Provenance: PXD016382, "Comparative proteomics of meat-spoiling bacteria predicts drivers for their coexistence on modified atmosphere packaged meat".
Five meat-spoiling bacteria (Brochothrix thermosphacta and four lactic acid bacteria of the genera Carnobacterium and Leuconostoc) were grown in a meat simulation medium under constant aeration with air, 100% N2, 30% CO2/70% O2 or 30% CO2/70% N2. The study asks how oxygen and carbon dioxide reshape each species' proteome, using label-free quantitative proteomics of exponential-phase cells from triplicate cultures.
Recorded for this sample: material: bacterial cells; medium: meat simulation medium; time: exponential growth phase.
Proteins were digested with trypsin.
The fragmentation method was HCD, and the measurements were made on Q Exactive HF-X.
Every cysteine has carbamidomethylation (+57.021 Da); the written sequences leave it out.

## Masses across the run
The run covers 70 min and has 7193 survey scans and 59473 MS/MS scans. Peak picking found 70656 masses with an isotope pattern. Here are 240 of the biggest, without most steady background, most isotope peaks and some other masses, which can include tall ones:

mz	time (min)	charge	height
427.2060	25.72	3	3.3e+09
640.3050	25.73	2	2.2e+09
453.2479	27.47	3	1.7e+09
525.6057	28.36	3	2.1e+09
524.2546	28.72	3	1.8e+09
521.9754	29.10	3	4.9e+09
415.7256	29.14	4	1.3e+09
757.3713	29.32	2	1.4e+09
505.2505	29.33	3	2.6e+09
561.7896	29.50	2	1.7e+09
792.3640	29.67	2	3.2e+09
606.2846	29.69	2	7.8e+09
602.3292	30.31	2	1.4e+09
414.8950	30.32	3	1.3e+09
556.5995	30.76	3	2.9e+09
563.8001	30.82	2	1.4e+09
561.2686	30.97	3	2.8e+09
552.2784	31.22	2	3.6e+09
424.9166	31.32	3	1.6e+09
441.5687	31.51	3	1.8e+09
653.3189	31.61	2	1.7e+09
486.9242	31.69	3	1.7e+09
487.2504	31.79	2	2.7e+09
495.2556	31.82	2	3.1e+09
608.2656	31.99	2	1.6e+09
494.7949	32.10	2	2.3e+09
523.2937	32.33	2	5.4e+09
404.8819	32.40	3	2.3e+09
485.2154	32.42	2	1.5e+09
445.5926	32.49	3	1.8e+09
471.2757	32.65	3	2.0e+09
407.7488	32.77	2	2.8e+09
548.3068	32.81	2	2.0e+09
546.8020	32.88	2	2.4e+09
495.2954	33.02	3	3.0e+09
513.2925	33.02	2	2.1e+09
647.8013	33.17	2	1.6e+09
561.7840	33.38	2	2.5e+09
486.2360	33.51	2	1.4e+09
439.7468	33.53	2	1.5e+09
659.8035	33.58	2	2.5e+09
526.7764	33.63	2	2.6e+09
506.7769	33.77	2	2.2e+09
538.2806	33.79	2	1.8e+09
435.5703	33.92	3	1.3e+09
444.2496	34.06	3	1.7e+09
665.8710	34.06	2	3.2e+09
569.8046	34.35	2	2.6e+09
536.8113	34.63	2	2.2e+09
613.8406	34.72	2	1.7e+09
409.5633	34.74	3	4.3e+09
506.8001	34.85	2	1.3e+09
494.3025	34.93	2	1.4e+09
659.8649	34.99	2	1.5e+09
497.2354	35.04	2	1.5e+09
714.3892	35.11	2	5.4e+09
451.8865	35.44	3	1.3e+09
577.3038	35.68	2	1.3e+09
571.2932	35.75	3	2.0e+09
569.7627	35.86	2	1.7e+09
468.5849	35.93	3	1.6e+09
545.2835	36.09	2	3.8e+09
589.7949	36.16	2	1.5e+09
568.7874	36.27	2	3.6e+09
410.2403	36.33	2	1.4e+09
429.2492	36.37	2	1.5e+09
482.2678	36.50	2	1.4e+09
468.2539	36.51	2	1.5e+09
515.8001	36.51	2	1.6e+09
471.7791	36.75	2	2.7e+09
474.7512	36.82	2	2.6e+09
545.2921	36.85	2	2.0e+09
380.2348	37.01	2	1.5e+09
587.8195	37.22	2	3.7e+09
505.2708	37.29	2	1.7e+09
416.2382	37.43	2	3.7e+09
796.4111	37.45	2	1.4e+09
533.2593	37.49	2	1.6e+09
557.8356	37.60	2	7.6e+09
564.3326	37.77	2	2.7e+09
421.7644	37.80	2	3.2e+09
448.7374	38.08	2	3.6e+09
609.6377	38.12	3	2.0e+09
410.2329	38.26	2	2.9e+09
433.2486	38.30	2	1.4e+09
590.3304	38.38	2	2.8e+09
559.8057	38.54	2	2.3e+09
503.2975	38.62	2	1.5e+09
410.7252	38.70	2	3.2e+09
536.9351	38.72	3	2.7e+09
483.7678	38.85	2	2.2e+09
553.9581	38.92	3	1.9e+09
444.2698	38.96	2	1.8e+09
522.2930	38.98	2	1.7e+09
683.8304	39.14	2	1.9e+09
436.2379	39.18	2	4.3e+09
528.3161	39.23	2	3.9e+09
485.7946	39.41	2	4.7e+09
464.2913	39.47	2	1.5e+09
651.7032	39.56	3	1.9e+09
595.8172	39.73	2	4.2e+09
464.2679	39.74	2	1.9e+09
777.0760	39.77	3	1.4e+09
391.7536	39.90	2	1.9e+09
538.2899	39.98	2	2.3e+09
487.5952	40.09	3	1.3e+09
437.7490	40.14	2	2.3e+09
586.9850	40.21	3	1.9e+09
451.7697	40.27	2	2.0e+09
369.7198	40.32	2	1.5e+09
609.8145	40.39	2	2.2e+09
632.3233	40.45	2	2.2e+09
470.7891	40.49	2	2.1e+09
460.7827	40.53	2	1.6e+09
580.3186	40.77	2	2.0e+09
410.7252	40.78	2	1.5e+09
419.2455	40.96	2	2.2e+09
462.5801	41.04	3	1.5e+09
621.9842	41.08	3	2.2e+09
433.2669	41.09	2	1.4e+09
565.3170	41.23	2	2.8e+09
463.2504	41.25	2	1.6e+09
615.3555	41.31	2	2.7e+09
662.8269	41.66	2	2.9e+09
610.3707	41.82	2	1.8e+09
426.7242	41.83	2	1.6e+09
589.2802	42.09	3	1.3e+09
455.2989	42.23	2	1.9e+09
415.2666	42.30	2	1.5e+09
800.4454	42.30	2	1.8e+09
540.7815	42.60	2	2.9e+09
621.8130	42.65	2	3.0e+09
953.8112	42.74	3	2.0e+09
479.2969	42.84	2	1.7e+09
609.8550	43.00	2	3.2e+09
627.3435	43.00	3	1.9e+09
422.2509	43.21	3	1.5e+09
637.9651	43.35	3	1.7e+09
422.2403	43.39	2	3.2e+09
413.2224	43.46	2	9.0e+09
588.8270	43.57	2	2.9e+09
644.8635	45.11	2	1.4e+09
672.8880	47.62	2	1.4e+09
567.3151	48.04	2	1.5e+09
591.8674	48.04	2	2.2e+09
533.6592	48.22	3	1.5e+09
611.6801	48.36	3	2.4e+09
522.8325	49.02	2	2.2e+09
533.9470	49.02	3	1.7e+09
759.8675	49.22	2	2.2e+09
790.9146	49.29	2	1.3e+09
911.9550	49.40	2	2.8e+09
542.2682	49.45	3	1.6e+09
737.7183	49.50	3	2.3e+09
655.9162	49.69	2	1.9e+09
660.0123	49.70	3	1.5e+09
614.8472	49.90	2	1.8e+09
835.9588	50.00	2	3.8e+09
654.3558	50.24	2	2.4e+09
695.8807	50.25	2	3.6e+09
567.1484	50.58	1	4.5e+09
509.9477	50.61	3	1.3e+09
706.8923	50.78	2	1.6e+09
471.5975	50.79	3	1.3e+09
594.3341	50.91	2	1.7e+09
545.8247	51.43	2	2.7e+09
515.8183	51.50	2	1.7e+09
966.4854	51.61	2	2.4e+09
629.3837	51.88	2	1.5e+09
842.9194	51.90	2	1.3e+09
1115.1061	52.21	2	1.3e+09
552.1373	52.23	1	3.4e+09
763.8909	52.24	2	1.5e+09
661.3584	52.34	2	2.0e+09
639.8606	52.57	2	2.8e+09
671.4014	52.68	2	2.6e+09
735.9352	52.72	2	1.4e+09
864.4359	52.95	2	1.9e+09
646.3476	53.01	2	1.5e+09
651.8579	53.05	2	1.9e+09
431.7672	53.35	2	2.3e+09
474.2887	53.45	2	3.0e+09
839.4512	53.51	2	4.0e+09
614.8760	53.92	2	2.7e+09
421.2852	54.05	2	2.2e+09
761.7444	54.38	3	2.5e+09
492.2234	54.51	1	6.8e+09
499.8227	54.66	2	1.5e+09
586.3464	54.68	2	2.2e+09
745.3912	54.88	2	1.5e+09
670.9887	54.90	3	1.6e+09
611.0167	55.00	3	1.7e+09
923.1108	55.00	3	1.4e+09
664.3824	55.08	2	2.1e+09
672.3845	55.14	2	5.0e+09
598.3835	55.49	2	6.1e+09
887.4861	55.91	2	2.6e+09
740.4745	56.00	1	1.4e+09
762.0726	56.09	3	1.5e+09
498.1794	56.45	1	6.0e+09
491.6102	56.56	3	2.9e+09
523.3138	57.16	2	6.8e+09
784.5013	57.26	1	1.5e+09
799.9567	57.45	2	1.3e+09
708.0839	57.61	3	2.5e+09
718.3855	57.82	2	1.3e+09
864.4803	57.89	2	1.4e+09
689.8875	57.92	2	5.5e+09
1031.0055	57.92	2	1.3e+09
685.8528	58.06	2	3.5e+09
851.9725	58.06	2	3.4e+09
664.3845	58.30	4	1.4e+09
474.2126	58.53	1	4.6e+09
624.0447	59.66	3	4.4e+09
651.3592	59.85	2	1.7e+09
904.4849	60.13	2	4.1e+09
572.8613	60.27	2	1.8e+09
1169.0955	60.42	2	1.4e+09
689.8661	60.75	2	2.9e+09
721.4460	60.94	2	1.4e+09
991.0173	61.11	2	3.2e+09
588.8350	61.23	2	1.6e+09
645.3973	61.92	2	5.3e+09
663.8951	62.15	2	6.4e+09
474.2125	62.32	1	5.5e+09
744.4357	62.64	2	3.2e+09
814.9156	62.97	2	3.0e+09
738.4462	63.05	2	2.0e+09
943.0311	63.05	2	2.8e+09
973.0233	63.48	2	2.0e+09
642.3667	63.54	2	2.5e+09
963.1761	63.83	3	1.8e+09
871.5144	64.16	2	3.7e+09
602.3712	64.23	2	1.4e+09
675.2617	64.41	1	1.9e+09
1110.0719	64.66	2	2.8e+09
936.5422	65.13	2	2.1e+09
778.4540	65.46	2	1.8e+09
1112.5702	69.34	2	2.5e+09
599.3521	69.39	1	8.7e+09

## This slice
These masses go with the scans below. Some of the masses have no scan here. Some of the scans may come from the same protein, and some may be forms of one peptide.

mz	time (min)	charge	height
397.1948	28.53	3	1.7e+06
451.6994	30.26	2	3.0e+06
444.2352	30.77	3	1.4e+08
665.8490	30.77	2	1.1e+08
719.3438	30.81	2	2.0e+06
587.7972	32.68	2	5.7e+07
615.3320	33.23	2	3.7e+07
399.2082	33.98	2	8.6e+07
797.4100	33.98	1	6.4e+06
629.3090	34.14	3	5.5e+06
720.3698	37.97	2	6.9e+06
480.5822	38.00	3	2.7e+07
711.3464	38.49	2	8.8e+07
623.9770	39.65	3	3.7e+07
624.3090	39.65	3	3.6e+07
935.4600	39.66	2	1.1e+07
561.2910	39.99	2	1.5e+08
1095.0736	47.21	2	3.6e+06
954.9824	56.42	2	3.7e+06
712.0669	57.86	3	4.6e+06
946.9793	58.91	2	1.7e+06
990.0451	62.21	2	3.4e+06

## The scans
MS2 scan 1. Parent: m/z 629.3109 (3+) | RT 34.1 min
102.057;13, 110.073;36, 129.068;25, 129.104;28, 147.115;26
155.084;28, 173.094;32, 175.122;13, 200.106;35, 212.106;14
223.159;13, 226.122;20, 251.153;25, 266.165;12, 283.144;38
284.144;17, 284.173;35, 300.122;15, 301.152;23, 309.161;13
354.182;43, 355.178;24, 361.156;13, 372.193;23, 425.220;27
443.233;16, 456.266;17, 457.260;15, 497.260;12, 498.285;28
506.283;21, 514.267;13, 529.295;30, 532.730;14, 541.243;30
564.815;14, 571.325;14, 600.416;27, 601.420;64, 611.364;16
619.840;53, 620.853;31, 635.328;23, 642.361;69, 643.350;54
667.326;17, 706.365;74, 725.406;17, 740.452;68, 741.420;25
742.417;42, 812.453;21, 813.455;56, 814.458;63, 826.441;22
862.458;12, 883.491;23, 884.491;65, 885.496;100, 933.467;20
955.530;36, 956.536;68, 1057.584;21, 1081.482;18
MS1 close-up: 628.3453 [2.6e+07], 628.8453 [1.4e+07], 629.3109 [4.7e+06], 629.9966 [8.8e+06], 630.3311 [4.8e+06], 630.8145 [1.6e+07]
Matches:
  HLTSNNNENGVAEAIM[Oxidation]R | 99%
From: Cof-type HAD-IIB family hydrolase (CKN69_07005, A0A2R8A337)
Fragment annotation:
m/z 102.057: E immonium
m/z 110.073: H immonium
m/z 175.122: y(1)
m/z 223.159: a(2)
m/z 251.153: b(2)
m/z 309.161: y(5)-H2O(2+)
m/z 506.283: y(4)
m/z 532.730: b(10)-NH3(2+)
m/z 541.243: b(10)(2+)
m/z 571.325: y(5)-CH4SO
m/z 635.328: y(5)
m/z 667.326: b(6)
m/z 706.365: y(6)
m/z 862.458: y(8)
m/z 1081.482: b(10)
Probable co-eluting peptide: AGATAAAVWTAHK, 2+, precursor 627.84. Ions: b(2) 129.068, y(1) 147.115, b(3) 200.106, y(2) 284.173, b(5) 372.193, b(6) 443.233, y(4) 456.266, b(7) 514.267, y(6) 741.420, y(7) 812.453, y(8) 883.491

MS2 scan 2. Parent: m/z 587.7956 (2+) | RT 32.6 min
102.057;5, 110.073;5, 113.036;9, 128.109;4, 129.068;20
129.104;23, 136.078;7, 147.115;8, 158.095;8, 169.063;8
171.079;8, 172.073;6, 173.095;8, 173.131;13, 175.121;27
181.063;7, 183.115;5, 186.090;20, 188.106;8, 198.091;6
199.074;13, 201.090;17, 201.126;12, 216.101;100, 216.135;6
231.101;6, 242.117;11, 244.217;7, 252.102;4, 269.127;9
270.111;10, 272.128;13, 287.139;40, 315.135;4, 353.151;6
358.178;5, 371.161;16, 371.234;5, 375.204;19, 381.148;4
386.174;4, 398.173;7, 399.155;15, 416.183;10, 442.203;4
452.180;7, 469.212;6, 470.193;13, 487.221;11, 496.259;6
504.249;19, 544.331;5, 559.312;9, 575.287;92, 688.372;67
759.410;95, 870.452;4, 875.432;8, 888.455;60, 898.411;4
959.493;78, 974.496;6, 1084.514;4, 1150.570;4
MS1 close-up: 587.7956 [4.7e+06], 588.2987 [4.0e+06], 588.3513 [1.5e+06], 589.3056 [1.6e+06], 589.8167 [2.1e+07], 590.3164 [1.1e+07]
Matches:
  TNAEAIAEAER | 99%
From: Cof-type HAD-IIB family hydrolase (CKN69_07005, A0A2R8A337)
Fragment annotation:
m/z 102.057: E immonium
m/z 158.095: y(1)-NH3
m/z 173.095: int(AE-CO)
m/z 175.121: y(1)
m/z 186.090: int(NA)
m/z 188.106: a(2)
m/z 198.091: b(2)-H2O
m/z 199.074: b(2)-NH3
m/z 201.090: int(AE)
m/z 216.101: b(2)
m/z 269.127: b(3)-H2O
m/z 270.111: b(3)-NH3
m/z 272.128: int(AEA)
m/z 287.139: b(3)
m/z 315.135: int(NAE)
m/z 358.178: y(3)-NH3
m/z 375.204: y(3)
m/z 386.174: int(NAEA)
m/z 398.173: b(4)-H2O
m/z 399.155: b(4)-NH3
m/z 416.183: b(4)
m/z 469.212: b(5)-H2O
m/z 470.193: b(5)-NH3
m/z 487.221: b(5)
m/z 504.249: y(4)
m/z 575.287: y(5)
m/z 688.372: y(6)
m/z 759.410: y(7)
m/z 870.452: y(8)-H2O
m/z 888.455: y(8)
m/z 959.493: y(9)

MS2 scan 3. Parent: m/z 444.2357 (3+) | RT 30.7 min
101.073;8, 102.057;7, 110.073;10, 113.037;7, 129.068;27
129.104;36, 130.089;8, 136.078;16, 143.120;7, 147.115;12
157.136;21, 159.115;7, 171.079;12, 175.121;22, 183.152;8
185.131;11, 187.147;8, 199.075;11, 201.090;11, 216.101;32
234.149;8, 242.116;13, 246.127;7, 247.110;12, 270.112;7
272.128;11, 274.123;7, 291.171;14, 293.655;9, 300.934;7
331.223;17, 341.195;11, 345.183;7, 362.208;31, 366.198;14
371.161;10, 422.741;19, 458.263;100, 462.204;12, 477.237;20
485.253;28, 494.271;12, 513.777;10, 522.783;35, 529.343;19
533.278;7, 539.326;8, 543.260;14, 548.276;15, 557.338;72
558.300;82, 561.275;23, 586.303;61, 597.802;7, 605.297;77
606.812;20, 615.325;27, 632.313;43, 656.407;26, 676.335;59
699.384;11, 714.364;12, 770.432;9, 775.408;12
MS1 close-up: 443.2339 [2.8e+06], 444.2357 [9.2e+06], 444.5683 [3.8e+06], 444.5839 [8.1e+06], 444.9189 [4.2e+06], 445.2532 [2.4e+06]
Matches:
  TNAEAIAEAERR | 99%
From: Cof-type HAD-IIB family hydrolase (CKN69_07005, A0A2R8A337)
Fragment annotation:
m/z 102.057: E immonium
m/z 175.121: y(1)
m/z 199.075: b(2)-NH3
m/z 216.101: b(2)
m/z 270.112: b(3)-NH3
m/z 272.128: int(AEA)
m/z 331.223: y(2)
m/z 366.198: y(6)(2+)
m/z 422.741: y(7)(2+)
m/z 458.263: y(8)(2+)
m/z 513.777: y(9)-H2O(2+)
m/z 522.783: y(9)(2+)
m/z 558.300: y(10)(2+)
m/z 606.812: y(11)-NH3(2+)
m/z 615.325: y(11)(2+)
m/z 714.364: y(6)-NH3
Probable co-eluting peptide: KTDIVVAGADAGSK, 3+, precursor 444.58. Ions: y(1) 147.115, y(2) 234.149, y(3) 291.171, b(3) 345.183, y(4) 362.208, y(5) 477.237, y(6) 548.276, b(5) 557.338, y(7) 605.297, b(6) 656.407, y(8) 676.335, y(9) 775.408

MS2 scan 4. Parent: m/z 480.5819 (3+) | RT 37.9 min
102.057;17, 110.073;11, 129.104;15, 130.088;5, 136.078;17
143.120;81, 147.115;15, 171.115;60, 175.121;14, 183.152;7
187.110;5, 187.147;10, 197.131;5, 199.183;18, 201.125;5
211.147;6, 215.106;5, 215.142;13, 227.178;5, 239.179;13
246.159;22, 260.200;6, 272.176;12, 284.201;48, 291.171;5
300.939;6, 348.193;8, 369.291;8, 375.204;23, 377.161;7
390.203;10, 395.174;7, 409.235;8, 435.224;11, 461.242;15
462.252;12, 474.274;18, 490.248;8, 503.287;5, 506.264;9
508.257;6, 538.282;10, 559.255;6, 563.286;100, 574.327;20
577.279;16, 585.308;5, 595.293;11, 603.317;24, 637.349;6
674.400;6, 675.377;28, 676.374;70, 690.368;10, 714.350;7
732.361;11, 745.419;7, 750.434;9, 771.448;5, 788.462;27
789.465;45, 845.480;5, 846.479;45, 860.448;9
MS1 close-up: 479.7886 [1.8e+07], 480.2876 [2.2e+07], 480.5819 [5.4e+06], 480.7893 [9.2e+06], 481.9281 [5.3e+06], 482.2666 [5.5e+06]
Matches:
  EQHLSIEEVEAR | 99%
From: tRNA uridine(34) hydroxylase (trhO, A0A2R8A1M9)
Fragment annotation:
m/z 102.057: a(1)
m/z 110.073: H immonium
m/z 175.121: y(1)
m/z 246.159: y(2)
m/z 375.204: y(3)
m/z 377.161: b(3)-H2O
m/z 395.174: b(3)
m/z 474.274: y(4)
m/z 490.248: b(4)-H2O
m/z 508.257: b(4)
m/z 577.279: b(5)-H2O
m/z 585.308: y(5)-H2O
m/z 595.293: b(5)
m/z 603.317: y(5)
m/z 690.368: b(6)-H2O
m/z 714.350: y(6)-H2O
m/z 732.361: y(6)
Probable co-eluting peptide: IGLIGASGSGK, 2+, precursor 480.29. Ions: y(1) 147.115, b(2) 171.115, b(3) 284.201, y(3) 291.171, y(4) 348.193, y(5) 435.224, y(6) 506.264, y(7) 563.286, y(8) 676.374, y(10) 846.479

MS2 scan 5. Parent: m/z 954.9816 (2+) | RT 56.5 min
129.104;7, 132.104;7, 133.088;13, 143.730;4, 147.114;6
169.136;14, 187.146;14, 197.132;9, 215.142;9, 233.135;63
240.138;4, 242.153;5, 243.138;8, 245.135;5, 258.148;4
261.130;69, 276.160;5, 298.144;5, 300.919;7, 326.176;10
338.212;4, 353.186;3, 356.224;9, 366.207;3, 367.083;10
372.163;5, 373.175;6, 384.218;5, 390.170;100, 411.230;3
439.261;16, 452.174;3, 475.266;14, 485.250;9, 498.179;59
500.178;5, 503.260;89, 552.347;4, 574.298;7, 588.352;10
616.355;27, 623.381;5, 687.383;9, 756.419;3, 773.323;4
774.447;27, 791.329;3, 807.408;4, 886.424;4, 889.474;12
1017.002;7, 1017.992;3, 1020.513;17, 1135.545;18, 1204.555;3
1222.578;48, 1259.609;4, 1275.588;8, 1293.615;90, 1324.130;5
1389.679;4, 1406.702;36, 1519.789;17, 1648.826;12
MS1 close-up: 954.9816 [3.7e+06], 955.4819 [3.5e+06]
Matches:
  M[Oxidation]IELIASDMDGTLLNEK | 99%
From: Cof-type HAD-IIB family hydrolase (CKN69_07005, A0A2R8A337)
Fragment annotation:
m/z 129.104: y(1)-H2O
m/z 147.114: y(1)
m/z 187.146: int(TL-CO)
m/z 197.132: b(2)-CH4SO
m/z 215.142: int(TL)
m/z 233.135: a(2)
m/z 243.138: int(IE)
m/z 258.148: y(2)-H2O
m/z 261.130: b(2)
m/z 276.160: y(2)
m/z 326.176: b(3)-CH4SO
m/z 338.212: int(IEL-H2O)
m/z 356.224: int(IEL)
m/z 372.163: b(3)-H2O
m/z 373.175: y(3)-NH3
m/z 390.170: b(3)
m/z 439.261: b(4)-CH4SO
m/z 475.266: a(4)
m/z 485.250: b(4)-H2O
m/z 503.260: b(4)
m/z 552.347: b(5)-CH4SO
m/z 623.381: b(6)-CH4SO
m/z 687.383: b(6)
m/z 774.447: y(7)
m/z 889.474: y(8)
m/z 1020.513: y(9)
m/z 1135.545: y(10)
m/z 1222.578: y(11)
m/z 1293.615: y(12)
m/z 1389.679: y(13)-NH3
m/z 1406.702: y(13)
m/z 1519.789: y(14)
m/z 1648.826: y(15)

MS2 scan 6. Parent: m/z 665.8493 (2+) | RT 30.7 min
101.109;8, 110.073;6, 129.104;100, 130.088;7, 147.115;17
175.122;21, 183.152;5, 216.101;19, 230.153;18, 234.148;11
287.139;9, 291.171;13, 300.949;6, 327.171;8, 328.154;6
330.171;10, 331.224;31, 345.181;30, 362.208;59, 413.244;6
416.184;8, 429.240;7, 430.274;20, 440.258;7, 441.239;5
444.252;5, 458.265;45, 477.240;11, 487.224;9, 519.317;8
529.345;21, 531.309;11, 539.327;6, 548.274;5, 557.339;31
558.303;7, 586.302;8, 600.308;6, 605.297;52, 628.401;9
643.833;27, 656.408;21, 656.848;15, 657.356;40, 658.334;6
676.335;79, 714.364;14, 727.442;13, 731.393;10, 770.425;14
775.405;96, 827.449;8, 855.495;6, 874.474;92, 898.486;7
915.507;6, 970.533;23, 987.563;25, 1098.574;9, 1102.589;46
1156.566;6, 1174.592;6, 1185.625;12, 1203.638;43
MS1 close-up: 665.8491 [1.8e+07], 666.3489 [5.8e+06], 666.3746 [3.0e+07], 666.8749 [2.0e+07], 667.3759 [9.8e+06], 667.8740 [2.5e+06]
The same neutral mass as scan 3, at another charge and at about the same time. Recurring here: scan 3's b(2), y(1), y(2), y(8)(2+) and y(10)(2+).
Matches:
  TNAEAIAEAERR | 90%
From: Cof-type HAD-IIB family hydrolase (CKN69_07005, A0A2R8A337)
Fragment annotation:
m/z 175.122: y(1)
m/z 216.101: b(2)
m/z 287.139: b(3)
m/z 331.224: y(2)
m/z 416.184: b(4)
m/z 458.265: y(8)(2+)
m/z 487.224: b(5)
m/z 531.309: y(4)
m/z 558.303: y(10)(2+)
m/z 600.308: b(6)
m/z 656.848: p-H2O(2+)
m/z 714.364: y(6)-NH3
m/z 731.393: y(6)
m/z 827.449: y(7)-NH3
m/z 898.486: y(8)-NH3
m/z 915.507: y(8)
m/z 1098.574: y(10)-NH3
m/z 1156.566: b(11)
Probable co-eluting peptide: KTDIVVAGADAGSK, 2+, precursor 666.37. Ions: y(1) 147.115, b(2) 230.153, y(2) 234.148, y(3) 291.171, b(3) 345.181, y(4) 362.208, y(5) 477.240, y(6) 548.274, b(5) 557.339, y(7) 605.297, b(6) 656.408, y(8) 676.335, b(7) 727.442, y(9) 775.405, y(10) 874.474, b(10) 970.533, y(11) 987.563, y(12) 1102.589, b(13) 1185.625, y(13) 1203.638

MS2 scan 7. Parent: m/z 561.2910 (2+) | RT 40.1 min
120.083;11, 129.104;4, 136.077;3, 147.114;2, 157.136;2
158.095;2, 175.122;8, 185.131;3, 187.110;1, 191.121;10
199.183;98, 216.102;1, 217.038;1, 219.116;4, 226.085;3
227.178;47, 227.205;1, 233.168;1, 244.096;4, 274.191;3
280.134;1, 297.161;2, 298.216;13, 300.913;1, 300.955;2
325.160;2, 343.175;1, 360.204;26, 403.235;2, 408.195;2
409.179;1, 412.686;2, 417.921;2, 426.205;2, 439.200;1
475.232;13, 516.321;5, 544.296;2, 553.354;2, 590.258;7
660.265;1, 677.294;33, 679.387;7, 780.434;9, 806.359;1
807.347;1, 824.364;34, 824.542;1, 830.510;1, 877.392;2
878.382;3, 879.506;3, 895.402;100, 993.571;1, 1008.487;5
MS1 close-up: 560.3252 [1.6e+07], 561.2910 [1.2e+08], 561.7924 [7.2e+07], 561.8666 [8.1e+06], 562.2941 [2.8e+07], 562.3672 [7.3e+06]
Matches:
  LIAFSDDGQR | 99%
From: Cof-type HAD-IIB family hydrolase (CKN69_07005, A0A2R8A337)
Fragment annotation:
m/z 120.083: F immonium
m/z 157.136: int(IA-CO)
m/z 158.095: y(1)-NH3
m/z 175.122: y(1)
m/z 185.131: int(IA)
m/z 191.121: int(AF-CO)
m/z 199.183: a(2)
m/z 219.116: int(AF)
m/z 227.178: b(2)
m/z 298.216: b(3)
m/z 343.175: y(3)-NH3
m/z 360.204: y(3)
m/z 412.686: y(7)(2+)
m/z 439.200: y(8)-H2O(2+)
m/z 475.232: y(4)
m/z 590.258: y(5)
m/z 660.265: y(6)-NH3
m/z 677.294: y(6)
m/z 806.359: y(7)-H2O
m/z 824.364: y(7)
m/z 877.392: y(8)-H2O
m/z 878.382: y(8)-NH3
m/z 895.402: y(8)
m/z 1008.487: y(9)

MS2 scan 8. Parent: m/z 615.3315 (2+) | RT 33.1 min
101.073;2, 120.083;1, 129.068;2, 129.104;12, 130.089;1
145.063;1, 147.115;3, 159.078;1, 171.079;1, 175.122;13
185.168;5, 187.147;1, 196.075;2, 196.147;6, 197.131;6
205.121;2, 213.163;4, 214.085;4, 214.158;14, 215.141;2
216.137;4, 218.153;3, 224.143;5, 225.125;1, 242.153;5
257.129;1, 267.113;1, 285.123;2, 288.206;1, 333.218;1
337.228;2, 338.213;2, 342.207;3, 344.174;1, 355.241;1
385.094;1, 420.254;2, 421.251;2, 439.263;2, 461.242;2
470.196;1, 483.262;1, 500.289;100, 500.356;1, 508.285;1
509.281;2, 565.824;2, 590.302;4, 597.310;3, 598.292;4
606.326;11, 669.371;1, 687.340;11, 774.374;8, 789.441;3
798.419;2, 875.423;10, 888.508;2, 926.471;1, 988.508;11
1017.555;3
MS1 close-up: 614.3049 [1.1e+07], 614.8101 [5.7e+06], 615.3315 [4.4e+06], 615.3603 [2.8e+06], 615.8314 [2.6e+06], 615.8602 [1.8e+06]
Matches:
  QILTSPENEAK | 99%
From: tRNA uridine(34) hydroxylase (trhO, A0A2R8A1M9)
Fragment annotation:
m/z 101.073: a(1)
m/z 129.104: y(1)-H2O
m/z 130.089: y(1)-NH3
m/z 147.115: y(1)
m/z 214.158: a(2)
m/z 218.153: y(2)
m/z 224.143: b(2)-H2O
m/z 225.125: b(2)-NH3
m/z 242.153: b(2)
m/z 337.228: b(3)-H2O
m/z 338.213: b(3)-NH3
m/z 344.174: y(6)(2+)
m/z 355.241: b(3)
m/z 439.263: b(4)-NH3
m/z 461.242: y(4)
m/z 470.196: int(PENE)
m/z 606.326: p-H2O(2+)
m/z 687.340: y(6)
m/z 774.374: y(7)
m/z 875.423: y(8)
m/z 988.508: y(9)

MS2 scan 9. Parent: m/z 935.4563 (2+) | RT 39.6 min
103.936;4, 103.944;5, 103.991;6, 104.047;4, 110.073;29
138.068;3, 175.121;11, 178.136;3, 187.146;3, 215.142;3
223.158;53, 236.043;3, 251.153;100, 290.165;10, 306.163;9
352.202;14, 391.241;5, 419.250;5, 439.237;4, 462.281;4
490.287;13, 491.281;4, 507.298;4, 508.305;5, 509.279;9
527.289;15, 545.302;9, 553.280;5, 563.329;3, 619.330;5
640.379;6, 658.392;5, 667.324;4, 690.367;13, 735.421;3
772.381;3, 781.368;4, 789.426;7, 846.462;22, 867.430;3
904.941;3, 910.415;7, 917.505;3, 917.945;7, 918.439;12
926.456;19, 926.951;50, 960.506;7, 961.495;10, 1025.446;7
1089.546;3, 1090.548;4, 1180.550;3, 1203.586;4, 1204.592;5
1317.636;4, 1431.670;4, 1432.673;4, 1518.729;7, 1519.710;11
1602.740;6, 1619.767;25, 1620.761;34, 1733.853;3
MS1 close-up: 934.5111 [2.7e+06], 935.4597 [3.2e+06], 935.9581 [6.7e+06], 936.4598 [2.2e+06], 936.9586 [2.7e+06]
Relative to scan 1, this peptide measures about 16.01 Da lighter. Recurring here: that scan's b(2), b(6) and y(1). Moved by the same mass: scan 1's y(5) to 619.330, y(6) to 690.367, y(8) to 846.462.
Matches:
  HLTSNNNENGVAEAIMR | 99%
From: Cof-type HAD-IIB family hydrolase (CKN69_07005, A0A2R8A337)
Fragment annotation:
m/z 110.073: H immonium
m/z 175.121: y(1)
m/z 187.146: int(LT-CO)
m/z 215.142: int(LT)
m/z 223.158: a(2)
m/z 251.153: b(2)
m/z 306.163: y(2)
m/z 352.202: b(3)
m/z 419.250: y(3)
m/z 439.237: b(4)
m/z 490.287: y(4)
m/z 553.280: b(5)
m/z 619.330: y(5)
m/z 667.324: b(6)
m/z 690.367: y(6)
m/z 781.368: b(7)
m/z 846.462: y(8)
m/z 910.415: b(8)
m/z 926.456: p-H2O(2+)
m/z 926.951: p-NH3(2+)
m/z 960.506: y(9)
m/z 1089.546: y(10)
m/z 1180.550: b(11)
m/z 1203.586: y(11)
m/z 1204.592: y(11)+i
m/z 1317.636: y(12)
m/z 1431.670: y(13)
m/z 1432.673: y(13)+i
m/z 1518.729: y(14)
m/z 1602.740: y(15)-NH3
m/z 1619.767: y(15)
m/z 1620.761: y(15)+i

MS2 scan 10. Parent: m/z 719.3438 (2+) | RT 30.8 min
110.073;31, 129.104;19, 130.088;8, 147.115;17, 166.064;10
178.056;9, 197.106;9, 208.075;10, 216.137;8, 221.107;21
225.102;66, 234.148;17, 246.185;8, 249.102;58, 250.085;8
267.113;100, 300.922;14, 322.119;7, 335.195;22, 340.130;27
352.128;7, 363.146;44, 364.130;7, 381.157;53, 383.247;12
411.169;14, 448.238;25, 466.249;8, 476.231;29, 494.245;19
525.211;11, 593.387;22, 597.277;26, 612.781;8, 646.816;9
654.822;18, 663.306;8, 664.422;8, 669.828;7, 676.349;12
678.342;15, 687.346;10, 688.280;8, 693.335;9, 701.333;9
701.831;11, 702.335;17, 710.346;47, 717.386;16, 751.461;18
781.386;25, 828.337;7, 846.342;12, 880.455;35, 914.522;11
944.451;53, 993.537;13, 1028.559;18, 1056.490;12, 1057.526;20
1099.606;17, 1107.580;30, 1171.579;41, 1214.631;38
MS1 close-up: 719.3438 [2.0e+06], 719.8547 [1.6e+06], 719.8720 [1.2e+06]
Matches:
  EHNIYAEM[Oxidation]VTSK | 90%
From: Cof-type HAD-IIB family hydrolase (CKN69_07005, A0A2R8A337)
Fragment annotation:
m/z 110.073: H immonium
m/z 129.104: y(1)-H2O
m/z 130.088: y(1)-NH3
m/z 147.115: y(1)
m/z 216.137: y(2)-H2O
m/z 234.148: y(2)
m/z 249.102: b(2)-H2O
m/z 267.113: b(2)
m/z 335.195: y(3)
m/z 363.146: b(3)-H2O
m/z 364.130: b(3)-NH3
m/z 381.157: b(3)
m/z 466.249: a(4)
m/z 476.231: b(4)-H2O
m/z 494.245: b(4)
m/z 654.822: y(11)(2+)
m/z 687.346: p-CH4SO(2+)
m/z 710.346: y(6)
m/z 717.386: y(7)-CH4SO
m/z 781.386: y(7)
m/z 880.455: y(8)-CH4SO
m/z 944.451: y(8)
m/z 993.537: y(9)-CH4SO
m/z 1057.526: y(9)
m/z 1107.580: y(10)-CH4SO
m/z 1171.579: y(10)

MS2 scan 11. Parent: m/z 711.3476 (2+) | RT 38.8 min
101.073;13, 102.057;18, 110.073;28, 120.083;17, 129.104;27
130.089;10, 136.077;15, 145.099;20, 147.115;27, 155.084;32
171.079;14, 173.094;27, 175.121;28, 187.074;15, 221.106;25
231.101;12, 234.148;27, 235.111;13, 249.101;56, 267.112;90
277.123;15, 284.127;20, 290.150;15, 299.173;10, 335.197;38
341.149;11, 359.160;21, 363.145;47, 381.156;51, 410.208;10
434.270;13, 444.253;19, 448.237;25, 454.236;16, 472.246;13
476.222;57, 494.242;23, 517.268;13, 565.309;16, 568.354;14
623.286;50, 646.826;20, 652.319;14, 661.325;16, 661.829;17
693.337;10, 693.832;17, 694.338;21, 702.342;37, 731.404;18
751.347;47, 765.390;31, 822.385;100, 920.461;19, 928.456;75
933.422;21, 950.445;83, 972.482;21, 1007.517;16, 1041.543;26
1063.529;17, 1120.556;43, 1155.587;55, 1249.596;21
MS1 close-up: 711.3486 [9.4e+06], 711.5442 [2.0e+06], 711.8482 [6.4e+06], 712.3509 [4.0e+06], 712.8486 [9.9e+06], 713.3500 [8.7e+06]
Relative to scan 10, this peptide measures about 15.99 Da lighter. Recurring here: scan 10's b(2), b(3), b(4), y(1), y(2) and y(3). Moved by the same mass, divided by the ion's charge: that scan's y(7) to 765.390, y(8) to 928.456, y(9) to 1041.543, y(10) to 1155.587, y(11)(2+) to 646.826.
Matches:
  EHNIYAEMVTSK | 99%
From: Cof-type HAD-IIB family hydrolase (CKN69_07005, A0A2R8A337)
Fragment annotation:
m/z 102.057: a(1)
m/z 110.073: H immonium
m/z 129.104: y(1)-H2O
m/z 130.089: y(1)-NH3
m/z 136.077: Y immonium
m/z 147.115: y(1)
m/z 234.148: y(2)
m/z 235.111: int(YA)
m/z 249.101: b(2)-H2O
m/z 267.112: b(2)
m/z 335.197: y(3)
m/z 363.145: b(3)-H2O
m/z 381.156: b(3)
m/z 434.270: y(4)
m/z 494.242: b(4)
m/z 565.309: y(5)
m/z 646.826: y(11)(2+)
m/z 702.342: p-H2O(2+)
m/z 765.390: y(7)
m/z 928.456: y(8)
m/z 1041.543: y(9)
m/z 1155.587: y(10)
Probable co-eluting peptide: ATEGLQAQFGEDR, 2+, precursor 711.35. Ions: b(2) 173.094, y(1) 175.121, y(2) 290.150, b(4) 359.160, b(5) 472.246, y(5) 623.286, y(6) 751.347, y(7) 822.385, y(8) 950.445, y(9) 1063.529, y(10) 1120.556, y(11) 1249.596

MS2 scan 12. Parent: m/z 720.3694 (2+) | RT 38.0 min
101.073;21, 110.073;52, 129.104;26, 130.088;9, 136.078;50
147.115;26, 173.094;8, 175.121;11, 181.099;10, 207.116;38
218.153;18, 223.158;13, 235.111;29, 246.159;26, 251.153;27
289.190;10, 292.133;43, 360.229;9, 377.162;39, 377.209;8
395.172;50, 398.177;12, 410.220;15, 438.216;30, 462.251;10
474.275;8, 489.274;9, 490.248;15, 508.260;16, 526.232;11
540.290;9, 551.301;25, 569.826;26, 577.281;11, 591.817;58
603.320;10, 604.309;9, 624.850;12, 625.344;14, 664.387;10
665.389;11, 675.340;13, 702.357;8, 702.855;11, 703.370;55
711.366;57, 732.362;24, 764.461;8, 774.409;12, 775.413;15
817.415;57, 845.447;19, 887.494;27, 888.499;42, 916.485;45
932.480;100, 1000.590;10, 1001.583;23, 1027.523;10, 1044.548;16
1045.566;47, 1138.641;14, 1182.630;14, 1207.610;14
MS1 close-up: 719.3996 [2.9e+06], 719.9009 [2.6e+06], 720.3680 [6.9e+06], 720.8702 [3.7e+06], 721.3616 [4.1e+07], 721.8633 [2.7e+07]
The same neutral mass as scan 4, in a different charge state and at about the same time. Shared peaks include scan 4's b(3), b(4), y(1), y(2), y(4), y(5) and y(6).
Matches:
  EQHLSIEEVEAR | 99%
From: tRNA uridine(34) hydroxylase (trhO, A0A2R8A1M9)
Fragment annotation:
m/z 101.073: Q immonium
m/z 110.073: H immonium
m/z 175.121: y(1)
m/z 246.159: y(2)
m/z 377.162: b(3)-H2O
m/z 395.172: b(3)
m/z 474.275: y(4)
m/z 490.248: b(4)-H2O
m/z 508.260: b(4)
m/z 577.281: b(5)-H2O
m/z 591.817: y(10)(2+)
m/z 603.320: y(5)
m/z 711.366: p-H2O(2+)
m/z 732.362: y(6)
m/z 845.447: y(7)
m/z 932.480: y(8)
m/z 1045.566: y(9)
m/z 1182.630: y(10)

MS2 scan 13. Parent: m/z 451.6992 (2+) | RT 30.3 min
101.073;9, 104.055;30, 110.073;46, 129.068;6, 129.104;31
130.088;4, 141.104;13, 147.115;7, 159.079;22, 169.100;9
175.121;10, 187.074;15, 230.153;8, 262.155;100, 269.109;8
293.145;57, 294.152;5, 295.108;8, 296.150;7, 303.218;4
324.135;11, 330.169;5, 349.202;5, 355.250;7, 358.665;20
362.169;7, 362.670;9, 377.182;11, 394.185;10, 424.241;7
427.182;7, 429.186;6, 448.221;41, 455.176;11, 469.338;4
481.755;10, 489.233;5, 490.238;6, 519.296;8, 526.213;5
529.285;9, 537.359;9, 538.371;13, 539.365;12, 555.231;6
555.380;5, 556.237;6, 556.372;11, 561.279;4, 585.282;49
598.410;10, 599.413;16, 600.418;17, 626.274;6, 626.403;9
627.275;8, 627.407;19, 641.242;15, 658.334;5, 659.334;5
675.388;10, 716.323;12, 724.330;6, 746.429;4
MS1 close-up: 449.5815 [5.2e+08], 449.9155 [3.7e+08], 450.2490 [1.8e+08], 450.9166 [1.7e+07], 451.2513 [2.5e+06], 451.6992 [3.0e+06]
Matches:
  DAMHADSR | 99%
From: tRNA uridine(34) hydroxylase (trhO, A0A2R8A1M9)
Fragment annotation:
m/z 104.055: M immonium
m/z 110.073: H immonium
m/z 159.079: a(2)
m/z 175.121: y(1)
m/z 187.074: b(2)
m/z 262.155: y(2)
m/z 269.109: int(MH)
m/z 293.145: y(5)(2+)
m/z 324.135: int(HAD)
m/z 358.665: y(6)(2+)
m/z 377.182: y(3)
m/z 394.185: y(7)(2+)
m/z 427.182: a(4)
m/z 448.221: y(4)
m/z 455.176: b(4)
m/z 526.213: b(5)
m/z 585.282: y(5)
m/z 641.242: b(6)
m/z 716.323: y(6)

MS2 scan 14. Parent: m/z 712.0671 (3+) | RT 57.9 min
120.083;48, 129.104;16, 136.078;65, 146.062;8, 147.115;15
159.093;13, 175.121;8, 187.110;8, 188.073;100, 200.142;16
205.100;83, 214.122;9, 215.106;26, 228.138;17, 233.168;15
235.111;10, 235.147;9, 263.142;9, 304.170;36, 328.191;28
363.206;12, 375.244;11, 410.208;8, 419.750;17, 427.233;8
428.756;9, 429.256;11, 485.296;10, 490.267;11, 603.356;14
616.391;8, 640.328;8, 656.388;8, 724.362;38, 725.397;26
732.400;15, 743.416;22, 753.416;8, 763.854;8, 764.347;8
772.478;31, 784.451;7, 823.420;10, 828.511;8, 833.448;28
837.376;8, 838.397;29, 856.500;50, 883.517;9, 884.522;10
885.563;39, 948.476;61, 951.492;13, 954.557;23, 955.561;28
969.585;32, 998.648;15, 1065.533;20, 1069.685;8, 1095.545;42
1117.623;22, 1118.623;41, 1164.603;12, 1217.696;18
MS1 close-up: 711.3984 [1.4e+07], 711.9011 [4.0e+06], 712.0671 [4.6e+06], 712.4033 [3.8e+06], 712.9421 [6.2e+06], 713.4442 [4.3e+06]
Matches:
  RIESVASLLVNLNPDTTYK with an M+1 precursor | 90%
From: Cof-type HAD-IIB family hydrolase (CKN69_07005, A0A2R8A337)
Fragment annotation:
m/z 129.104: y(1)-H2O
m/z 136.078: Y immonium
m/z 147.115: y(1)
m/z 363.206: b(7)-H2O(2+)
m/z 419.750: b(8)-H2O(2+)
m/z 428.756: b(8)(2+)
m/z 429.256: b(8)(2+)+i
m/z 485.296: b(9)(2+)
m/z 656.388: b(6)
m/z 724.362: y(6)
m/z 725.397: b(7)-H2O
m/z 743.416: b(7)
m/z 828.511: a(8)
m/z 838.397: y(7)
m/z 856.500: b(8)
m/z 951.492: y(8)
m/z 969.585: b(9)
m/z 1065.533: y(9)
m/z 1164.603: y(10)

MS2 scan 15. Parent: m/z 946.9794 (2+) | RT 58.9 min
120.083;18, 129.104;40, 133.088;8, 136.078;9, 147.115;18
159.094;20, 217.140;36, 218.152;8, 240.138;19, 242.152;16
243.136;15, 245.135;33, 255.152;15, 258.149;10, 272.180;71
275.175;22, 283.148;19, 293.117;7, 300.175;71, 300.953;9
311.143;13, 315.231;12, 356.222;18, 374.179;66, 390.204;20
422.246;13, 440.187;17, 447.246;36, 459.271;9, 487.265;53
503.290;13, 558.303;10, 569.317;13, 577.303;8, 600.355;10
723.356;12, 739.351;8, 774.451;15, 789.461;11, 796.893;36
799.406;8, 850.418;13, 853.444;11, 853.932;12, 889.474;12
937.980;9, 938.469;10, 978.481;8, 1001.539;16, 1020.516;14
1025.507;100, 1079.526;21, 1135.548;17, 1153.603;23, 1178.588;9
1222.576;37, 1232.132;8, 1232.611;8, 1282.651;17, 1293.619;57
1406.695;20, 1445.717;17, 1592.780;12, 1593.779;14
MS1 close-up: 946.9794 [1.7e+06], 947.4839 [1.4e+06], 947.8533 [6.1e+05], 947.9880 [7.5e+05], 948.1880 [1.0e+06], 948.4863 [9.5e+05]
Relative to scan 5, the neutral mass is about 16.00 Da lighter. Shared peaks include scan 5's y(1), y(7), y(8), y(9), y(10), y(11), y(12) and y(13). Shifted by that mass: that scan's b(4) to 487.265.
Matches:
  MIELIASDMDGTLLNEK | 90%
From: Cof-type HAD-IIB family hydrolase (CKN69_07005, A0A2R8A337)
Fragment annotation:
m/z 129.104: y(1)-H2O
m/z 147.115: y(1)
m/z 217.140: a(2)
m/z 245.135: b(2)
m/z 258.149: y(2)-H2O
m/z 356.222: int(IEL)
m/z 374.179: b(3)
m/z 390.204: y(3)
m/z 459.271: a(4)
m/z 487.265: b(4)
m/z 503.290: y(4)
m/z 600.355: b(5)
m/z 774.451: y(7)
m/z 889.474: y(8)
m/z 937.980: p-H2O(2+)
m/z 938.469: p-NH3(2+)
m/z 1020.516: y(9)
m/z 1135.548: y(10)
m/z 1222.576: y(11)
m/z 1293.619: y(12)
m/z 1406.695: y(13)

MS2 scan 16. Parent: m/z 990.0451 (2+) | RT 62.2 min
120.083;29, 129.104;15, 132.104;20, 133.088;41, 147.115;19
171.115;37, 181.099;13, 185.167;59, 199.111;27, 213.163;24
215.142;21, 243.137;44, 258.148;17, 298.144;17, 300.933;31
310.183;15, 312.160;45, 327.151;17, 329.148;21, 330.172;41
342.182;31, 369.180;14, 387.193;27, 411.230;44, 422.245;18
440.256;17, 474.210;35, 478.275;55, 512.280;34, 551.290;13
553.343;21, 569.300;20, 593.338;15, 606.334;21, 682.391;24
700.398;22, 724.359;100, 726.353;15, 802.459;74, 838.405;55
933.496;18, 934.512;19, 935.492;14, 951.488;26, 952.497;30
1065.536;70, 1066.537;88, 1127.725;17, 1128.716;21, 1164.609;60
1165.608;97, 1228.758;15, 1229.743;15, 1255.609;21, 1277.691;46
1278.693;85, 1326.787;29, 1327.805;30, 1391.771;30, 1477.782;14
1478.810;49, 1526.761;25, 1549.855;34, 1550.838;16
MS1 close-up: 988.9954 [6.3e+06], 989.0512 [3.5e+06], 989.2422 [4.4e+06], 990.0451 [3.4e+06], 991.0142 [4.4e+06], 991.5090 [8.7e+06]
Matches:
  IESVASLLVNLNPDTTYK with an M+2 precursor | 65%
  IESVASLLVN[Deamidated]LNPDTTYK with an M+1 precursor | 35%
Deamidation and a 13C precursor both add about 1 Da.
From: Cof-type HAD-IIB family hydrolase (CKN69_07005, A0A2R8A337)
Fragment annotation (first sequence):
m/z 129.104: y(1)-H2O
m/z 147.115: y(1)
m/z 215.142: a(2)
m/z 243.137: b(2)
m/z 258.148: int(SVA)
m/z 310.183: y(2)
m/z 312.160: b(3)-H2O
m/z 330.172: b(3)
m/z 342.182: int(NLN)
m/z 387.193: int(ESVA)
m/z 411.230: y(3)
m/z 512.280: y(4)
m/z 569.300: b(6)-H2O
m/z 682.391: b(7)-H2O
m/z 700.398: b(7)
m/z 724.359: y(6)
m/z 838.405: y(7)
m/z 951.488: y(8)
m/z 952.497: y(8)+i
m/z 1065.536: y(9)
m/z 1066.537: y(9)+i
m/z 1164.609: y(10)
m/z 1165.608: y(10)+i
m/z 1277.691: y(11)
m/z 1278.693: y(11)+i

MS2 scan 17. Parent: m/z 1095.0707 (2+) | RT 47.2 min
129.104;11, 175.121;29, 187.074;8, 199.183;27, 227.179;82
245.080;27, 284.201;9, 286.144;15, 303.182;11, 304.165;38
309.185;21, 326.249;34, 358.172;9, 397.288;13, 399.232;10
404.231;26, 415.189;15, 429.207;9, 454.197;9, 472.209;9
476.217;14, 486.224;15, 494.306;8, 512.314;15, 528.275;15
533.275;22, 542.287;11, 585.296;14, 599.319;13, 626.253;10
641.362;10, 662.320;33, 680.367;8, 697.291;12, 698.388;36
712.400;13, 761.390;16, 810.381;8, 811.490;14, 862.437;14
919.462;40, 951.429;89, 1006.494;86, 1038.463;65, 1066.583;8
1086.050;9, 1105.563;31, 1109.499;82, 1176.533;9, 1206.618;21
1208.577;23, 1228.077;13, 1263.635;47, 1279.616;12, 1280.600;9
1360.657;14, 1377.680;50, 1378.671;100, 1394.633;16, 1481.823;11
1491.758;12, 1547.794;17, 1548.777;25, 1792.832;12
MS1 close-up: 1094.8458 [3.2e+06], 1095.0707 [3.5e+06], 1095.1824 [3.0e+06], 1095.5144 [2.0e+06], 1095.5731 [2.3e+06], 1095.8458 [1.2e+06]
Matches:
  ILVADEGIN[Deamidated]GTVSGTVEETQR | 80%
  ILVADEGINGTVSGTVEETQR with an M+1 precursor | 5%
  other | 15%
Deamidation and a 13C precursor both add about 1 Da.
From: tRNA uridine(34) hydroxylase (trhO, A0A2R8A1M9)
Fragment annotation (first sequence):
m/z 175.121: y(1)
m/z 187.074: int(AD)
m/z 199.183: a(2)
m/z 227.179: b(2)
m/z 245.080: int(DE)
m/z 284.201: int(LVA)
m/z 286.144: int(VAD)
m/z 303.182: y(2)
m/z 326.249: b(3)
m/z 397.288: b(4)
m/z 399.232: int(LVAD)
m/z 404.231: y(3)
m/z 415.189: int(VADE)
m/z 494.306: b(5)-H2O
m/z 512.314: b(5)
m/z 533.275: y(4)
m/z 641.362: b(6)
m/z 662.320: y(5)
m/z 680.367: b(7)-H2O
m/z 698.388: b(7)
m/z 761.390: y(6)
m/z 862.437: y(7)
m/z 919.462: y(8)
m/z 1006.494: y(9)
m/z 1086.050: p-H2O(2+)
m/z 1105.563: y(10)
m/z 1206.618: y(11)
m/z 1263.635: y(12)
m/z 1360.657: y(13)-H2O
m/z 1378.671: y(13)
m/z 1491.758: y(14)
m/z 1548.777: y(15)
m/z 1792.832: y(17)

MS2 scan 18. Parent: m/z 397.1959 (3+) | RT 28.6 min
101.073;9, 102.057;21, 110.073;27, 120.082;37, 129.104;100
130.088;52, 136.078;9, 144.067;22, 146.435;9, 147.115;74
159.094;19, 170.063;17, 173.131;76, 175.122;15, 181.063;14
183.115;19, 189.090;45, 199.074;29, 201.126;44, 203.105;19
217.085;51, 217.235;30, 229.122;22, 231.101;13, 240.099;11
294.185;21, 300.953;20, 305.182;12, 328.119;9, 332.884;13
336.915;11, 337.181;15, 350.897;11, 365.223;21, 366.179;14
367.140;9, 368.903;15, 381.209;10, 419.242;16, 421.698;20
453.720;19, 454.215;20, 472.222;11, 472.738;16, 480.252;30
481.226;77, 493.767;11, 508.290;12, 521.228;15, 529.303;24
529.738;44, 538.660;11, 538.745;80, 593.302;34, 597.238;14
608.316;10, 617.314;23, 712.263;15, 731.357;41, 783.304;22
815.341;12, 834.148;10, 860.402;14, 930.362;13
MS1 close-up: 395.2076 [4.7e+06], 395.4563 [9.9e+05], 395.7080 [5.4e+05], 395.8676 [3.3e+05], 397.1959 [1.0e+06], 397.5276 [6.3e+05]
Matches:
  IDTENHDAFK | 90%
From: tRNA uridine(34) hydroxylase (trhO, A0A2R8A1M9)
Fragment annotation:
m/z 102.057: E immonium
m/z 110.073: H immonium
m/z 120.082: F immonium
m/z 129.104: y(1)-H2O
m/z 130.088: y(1)-NH3
m/z 147.115: y(1)
m/z 183.115: y(3)(2+)
m/z 189.090: int(DT-CO)
m/z 199.074: int(DT-H2O)
m/z 201.126: a(2)
m/z 203.105: int(TE-CO)
m/z 217.085: int(DT)
m/z 229.122: b(2)
m/z 231.101: int(TE)
m/z 294.185: y(2)
m/z 365.223: y(3)
m/z 366.179: y(6)(2+)
m/z 367.140: int(NHD)
m/z 421.698: y(7)-H2O(2+)
m/z 472.222: y(8)-H2O(2+)
m/z 480.252: y(4)
m/z 481.226: y(8)(2+)
m/z 529.738: y(9)-H2O(2+)
m/z 538.745: y(9)(2+)
m/z 617.314: y(5)
m/z 731.357: y(6)
m/z 860.402: y(7)

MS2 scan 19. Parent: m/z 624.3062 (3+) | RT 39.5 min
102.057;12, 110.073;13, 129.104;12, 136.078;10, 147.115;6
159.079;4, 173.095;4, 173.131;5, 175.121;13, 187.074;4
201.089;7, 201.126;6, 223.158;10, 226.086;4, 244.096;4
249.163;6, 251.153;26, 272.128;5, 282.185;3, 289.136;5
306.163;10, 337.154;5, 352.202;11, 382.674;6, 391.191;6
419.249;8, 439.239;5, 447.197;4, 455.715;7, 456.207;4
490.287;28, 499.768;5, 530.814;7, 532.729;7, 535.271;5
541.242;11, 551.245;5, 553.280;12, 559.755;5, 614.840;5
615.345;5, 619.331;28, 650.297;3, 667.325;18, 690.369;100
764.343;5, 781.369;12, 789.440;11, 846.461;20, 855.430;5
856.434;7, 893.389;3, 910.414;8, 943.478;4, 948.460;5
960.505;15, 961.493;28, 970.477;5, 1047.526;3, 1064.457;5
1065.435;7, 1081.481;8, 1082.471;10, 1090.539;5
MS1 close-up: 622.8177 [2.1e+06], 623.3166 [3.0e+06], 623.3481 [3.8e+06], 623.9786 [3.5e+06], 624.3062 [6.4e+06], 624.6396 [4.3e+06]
Compared with scan 9, the neutral mass is about 1.00 Da heavier. Shared peaks include scan 9's b(8), y(1), y(2), y(3), y(4), y(5), y(6) and y(8). Moved by the same mass: that scan's y(9) to 961.493, y(10) to 1090.539.
Matches:
  HLTSNNNEN[Deamidated]GVAEAIMR | 60%
  HLTSNNNENGVAEAIMR with an M+1 precursor | 35%
Deamidation and a 13C precursor both add about 1 Da.
From: Cof-type HAD-IIB family hydrolase (CKN69_07005, A0A2R8A337)
Fragment annotation (first sequence):
m/z 102.057: E immonium
m/z 110.073: H immonium
m/z 173.095: int(AE-CO)
m/z 175.121: y(1)
m/z 201.089: int(AE)
m/z 223.158: a(2)
m/z 226.086: int(NE-H2O)
m/z 244.096: int(NE)
m/z 251.153: b(2)
m/z 272.128: int(N[Deamidated]GV)
m/z 289.136: y(2)-NH3
m/z 306.163: y(2)
m/z 352.202: b(3)
m/z 382.674: b(7)-NH3(2+)
m/z 391.191: b(7)(2+)
m/z 419.249: y(3)
m/z 439.239: b(4)
m/z 447.197: b(8)-NH3(2+)
m/z 455.715: b(8)(2+)
m/z 490.287: y(4)
m/z 532.729: b(10)-H2O(2+)
m/z 535.271: b(5)-H2O
m/z 553.280: b(5)
m/z 619.331: y(5)
m/z 650.297: b(6)-NH3
m/z 667.325: b(6)
m/z 690.369: y(6)
m/z 764.343: b(7)-NH3
m/z 781.369: b(7)
m/z 789.440: y(7)
m/z 846.461: y(8)
m/z 893.389: b(8)-NH3
m/z 910.414: b(8)
m/z 943.478: y(9)-H2O
m/z 961.493: y(9)
m/z 1064.457: b(10)-H2O
m/z 1065.435: b(10)-NH3
m/z 1082.471: b(10)
m/z 1090.539: y(10)

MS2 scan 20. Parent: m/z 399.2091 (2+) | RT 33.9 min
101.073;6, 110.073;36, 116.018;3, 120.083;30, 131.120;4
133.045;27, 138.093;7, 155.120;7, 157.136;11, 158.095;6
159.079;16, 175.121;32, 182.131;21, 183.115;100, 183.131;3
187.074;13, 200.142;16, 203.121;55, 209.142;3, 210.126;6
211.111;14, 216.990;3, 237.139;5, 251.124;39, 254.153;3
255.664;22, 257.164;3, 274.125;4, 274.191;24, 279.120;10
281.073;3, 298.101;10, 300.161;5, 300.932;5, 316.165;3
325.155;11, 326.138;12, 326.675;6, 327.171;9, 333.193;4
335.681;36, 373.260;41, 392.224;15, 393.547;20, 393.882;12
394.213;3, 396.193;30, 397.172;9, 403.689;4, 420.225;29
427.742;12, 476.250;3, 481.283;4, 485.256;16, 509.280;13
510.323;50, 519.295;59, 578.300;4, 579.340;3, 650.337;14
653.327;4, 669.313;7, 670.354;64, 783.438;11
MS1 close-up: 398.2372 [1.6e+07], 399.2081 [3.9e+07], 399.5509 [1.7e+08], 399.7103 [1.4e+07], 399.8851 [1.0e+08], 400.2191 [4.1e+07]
Matches:
  FMVSTGR | 99%
From: Cof-type HAD-IIB family hydrolase (CKN69_07005, A0A2R8A337)
Fragment annotation:
m/z 120.083: F immonium
m/z 158.095: y(1)-NH3
m/z 175.121: y(1)
m/z 251.124: a(2)
m/z 279.120: b(2)
m/z 316.165: y(3)-NH3
m/z 333.193: y(3)
m/z 420.225: y(4)
m/z 519.295: y(5)
m/z 650.337: y(6)
Probable co-eluting peptide: QVDAICHVVR, 3+, precursor 399.55. Ions: y(2) 274.191, y(3) 373.260, y(4) 510.323, y(5) 670.354, y(6) 783.438

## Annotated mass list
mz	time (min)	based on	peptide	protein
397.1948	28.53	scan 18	IDTENHDAFK	trhO
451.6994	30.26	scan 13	DAMHADSR	trhO
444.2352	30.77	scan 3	TNAEAIAEAERR	Cof-type HAD-IIB family hydrolase (A0A2R8A337)
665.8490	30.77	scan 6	TNAEAIAEAERR	Cof-type HAD-IIB family hydrolase (A0A2R8A337)
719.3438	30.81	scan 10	EHNIYAEM[Oxidation]VTSK	Cof-type HAD-IIB family hydrolase (A0A2R8A337)
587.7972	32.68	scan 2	TNAEAIAEAER	Cof-type HAD-IIB family hydrolase (A0A2R8A337)
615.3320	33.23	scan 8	QILTSPENEAK	trhO
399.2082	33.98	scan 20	FMVSTGR	Cof-type HAD-IIB family hydrolase (A0A2R8A337)
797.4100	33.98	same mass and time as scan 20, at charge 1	FMVSTGR	Cof-type HAD-IIB family hydrolase (A0A2R8A337)
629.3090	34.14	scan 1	HLTSNNNENGVAEAIM[Oxidation]R	Cof-type HAD-IIB family hydrolase (A0A2R8A337)
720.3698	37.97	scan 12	EQHLSIEEVEAR	trhO
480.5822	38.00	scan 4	EQHLSIEEVEAR	trhO
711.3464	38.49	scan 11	EHNIYAEMVTSK	Cof-type HAD-IIB family hydrolase (A0A2R8A337)
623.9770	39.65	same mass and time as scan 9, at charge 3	HLTSNNNENGVAEAIMR	Cof-type HAD-IIB family hydrolase (A0A2R8A337)
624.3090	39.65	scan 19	HLTSNNNEN[Deamidated]GVAEAIMR (uncertain)	Cof-type HAD-IIB family hydrolase (A0A2R8A337)
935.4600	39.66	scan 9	HLTSNNNENGVAEAIMR	Cof-type HAD-IIB family hydrolase (A0A2R8A337)
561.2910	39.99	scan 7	LIAFSDDGQR	Cof-type HAD-IIB family hydrolase (A0A2R8A337)
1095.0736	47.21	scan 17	ILVADEGIN[Deamidated]GTVSGTVEETQR (uncertain)	trhO
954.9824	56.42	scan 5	M[Oxidation]IELIASDMDGTLLNEK	Cof-type HAD-IIB family hydrolase (A0A2R8A337)
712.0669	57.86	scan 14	RIESVASLLVNLNPDTTYK with an M+1 precursor	Cof-type HAD-IIB family hydrolase (A0A2R8A337)
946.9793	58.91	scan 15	MIELIASDMDGTLLNEK	Cof-type HAD-IIB family hydrolase (A0A2R8A337)
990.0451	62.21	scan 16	IESVASLLVNLNPDTTYK with an M+2 precursor (uncertain)	Cof-type HAD-IIB family hydrolase (A0A2R8A337)

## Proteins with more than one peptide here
- Scans 1, 2, 3, 5, 6, 7, 9, 10, 11, 14, 15, 16, 19 and 20: 9 peptides of Cof-type HAD-IIB family hydrolase (CKN69_07005, A0A2R8A337). These scans cover residues 1-17, 23-34, 38-44, 97-108, 118-136, 171-180 and 267-283 of its 289 residues.
- Scans 4, 8, 12, 13, 17 and 18: 5 peptides of tRNA uridine(34) hydroxylase (trhO, A0A2R8A1M9). These scans cover residues 39-59, 62-69, 77-86, 268-278 and 298-309 of its 321 residues.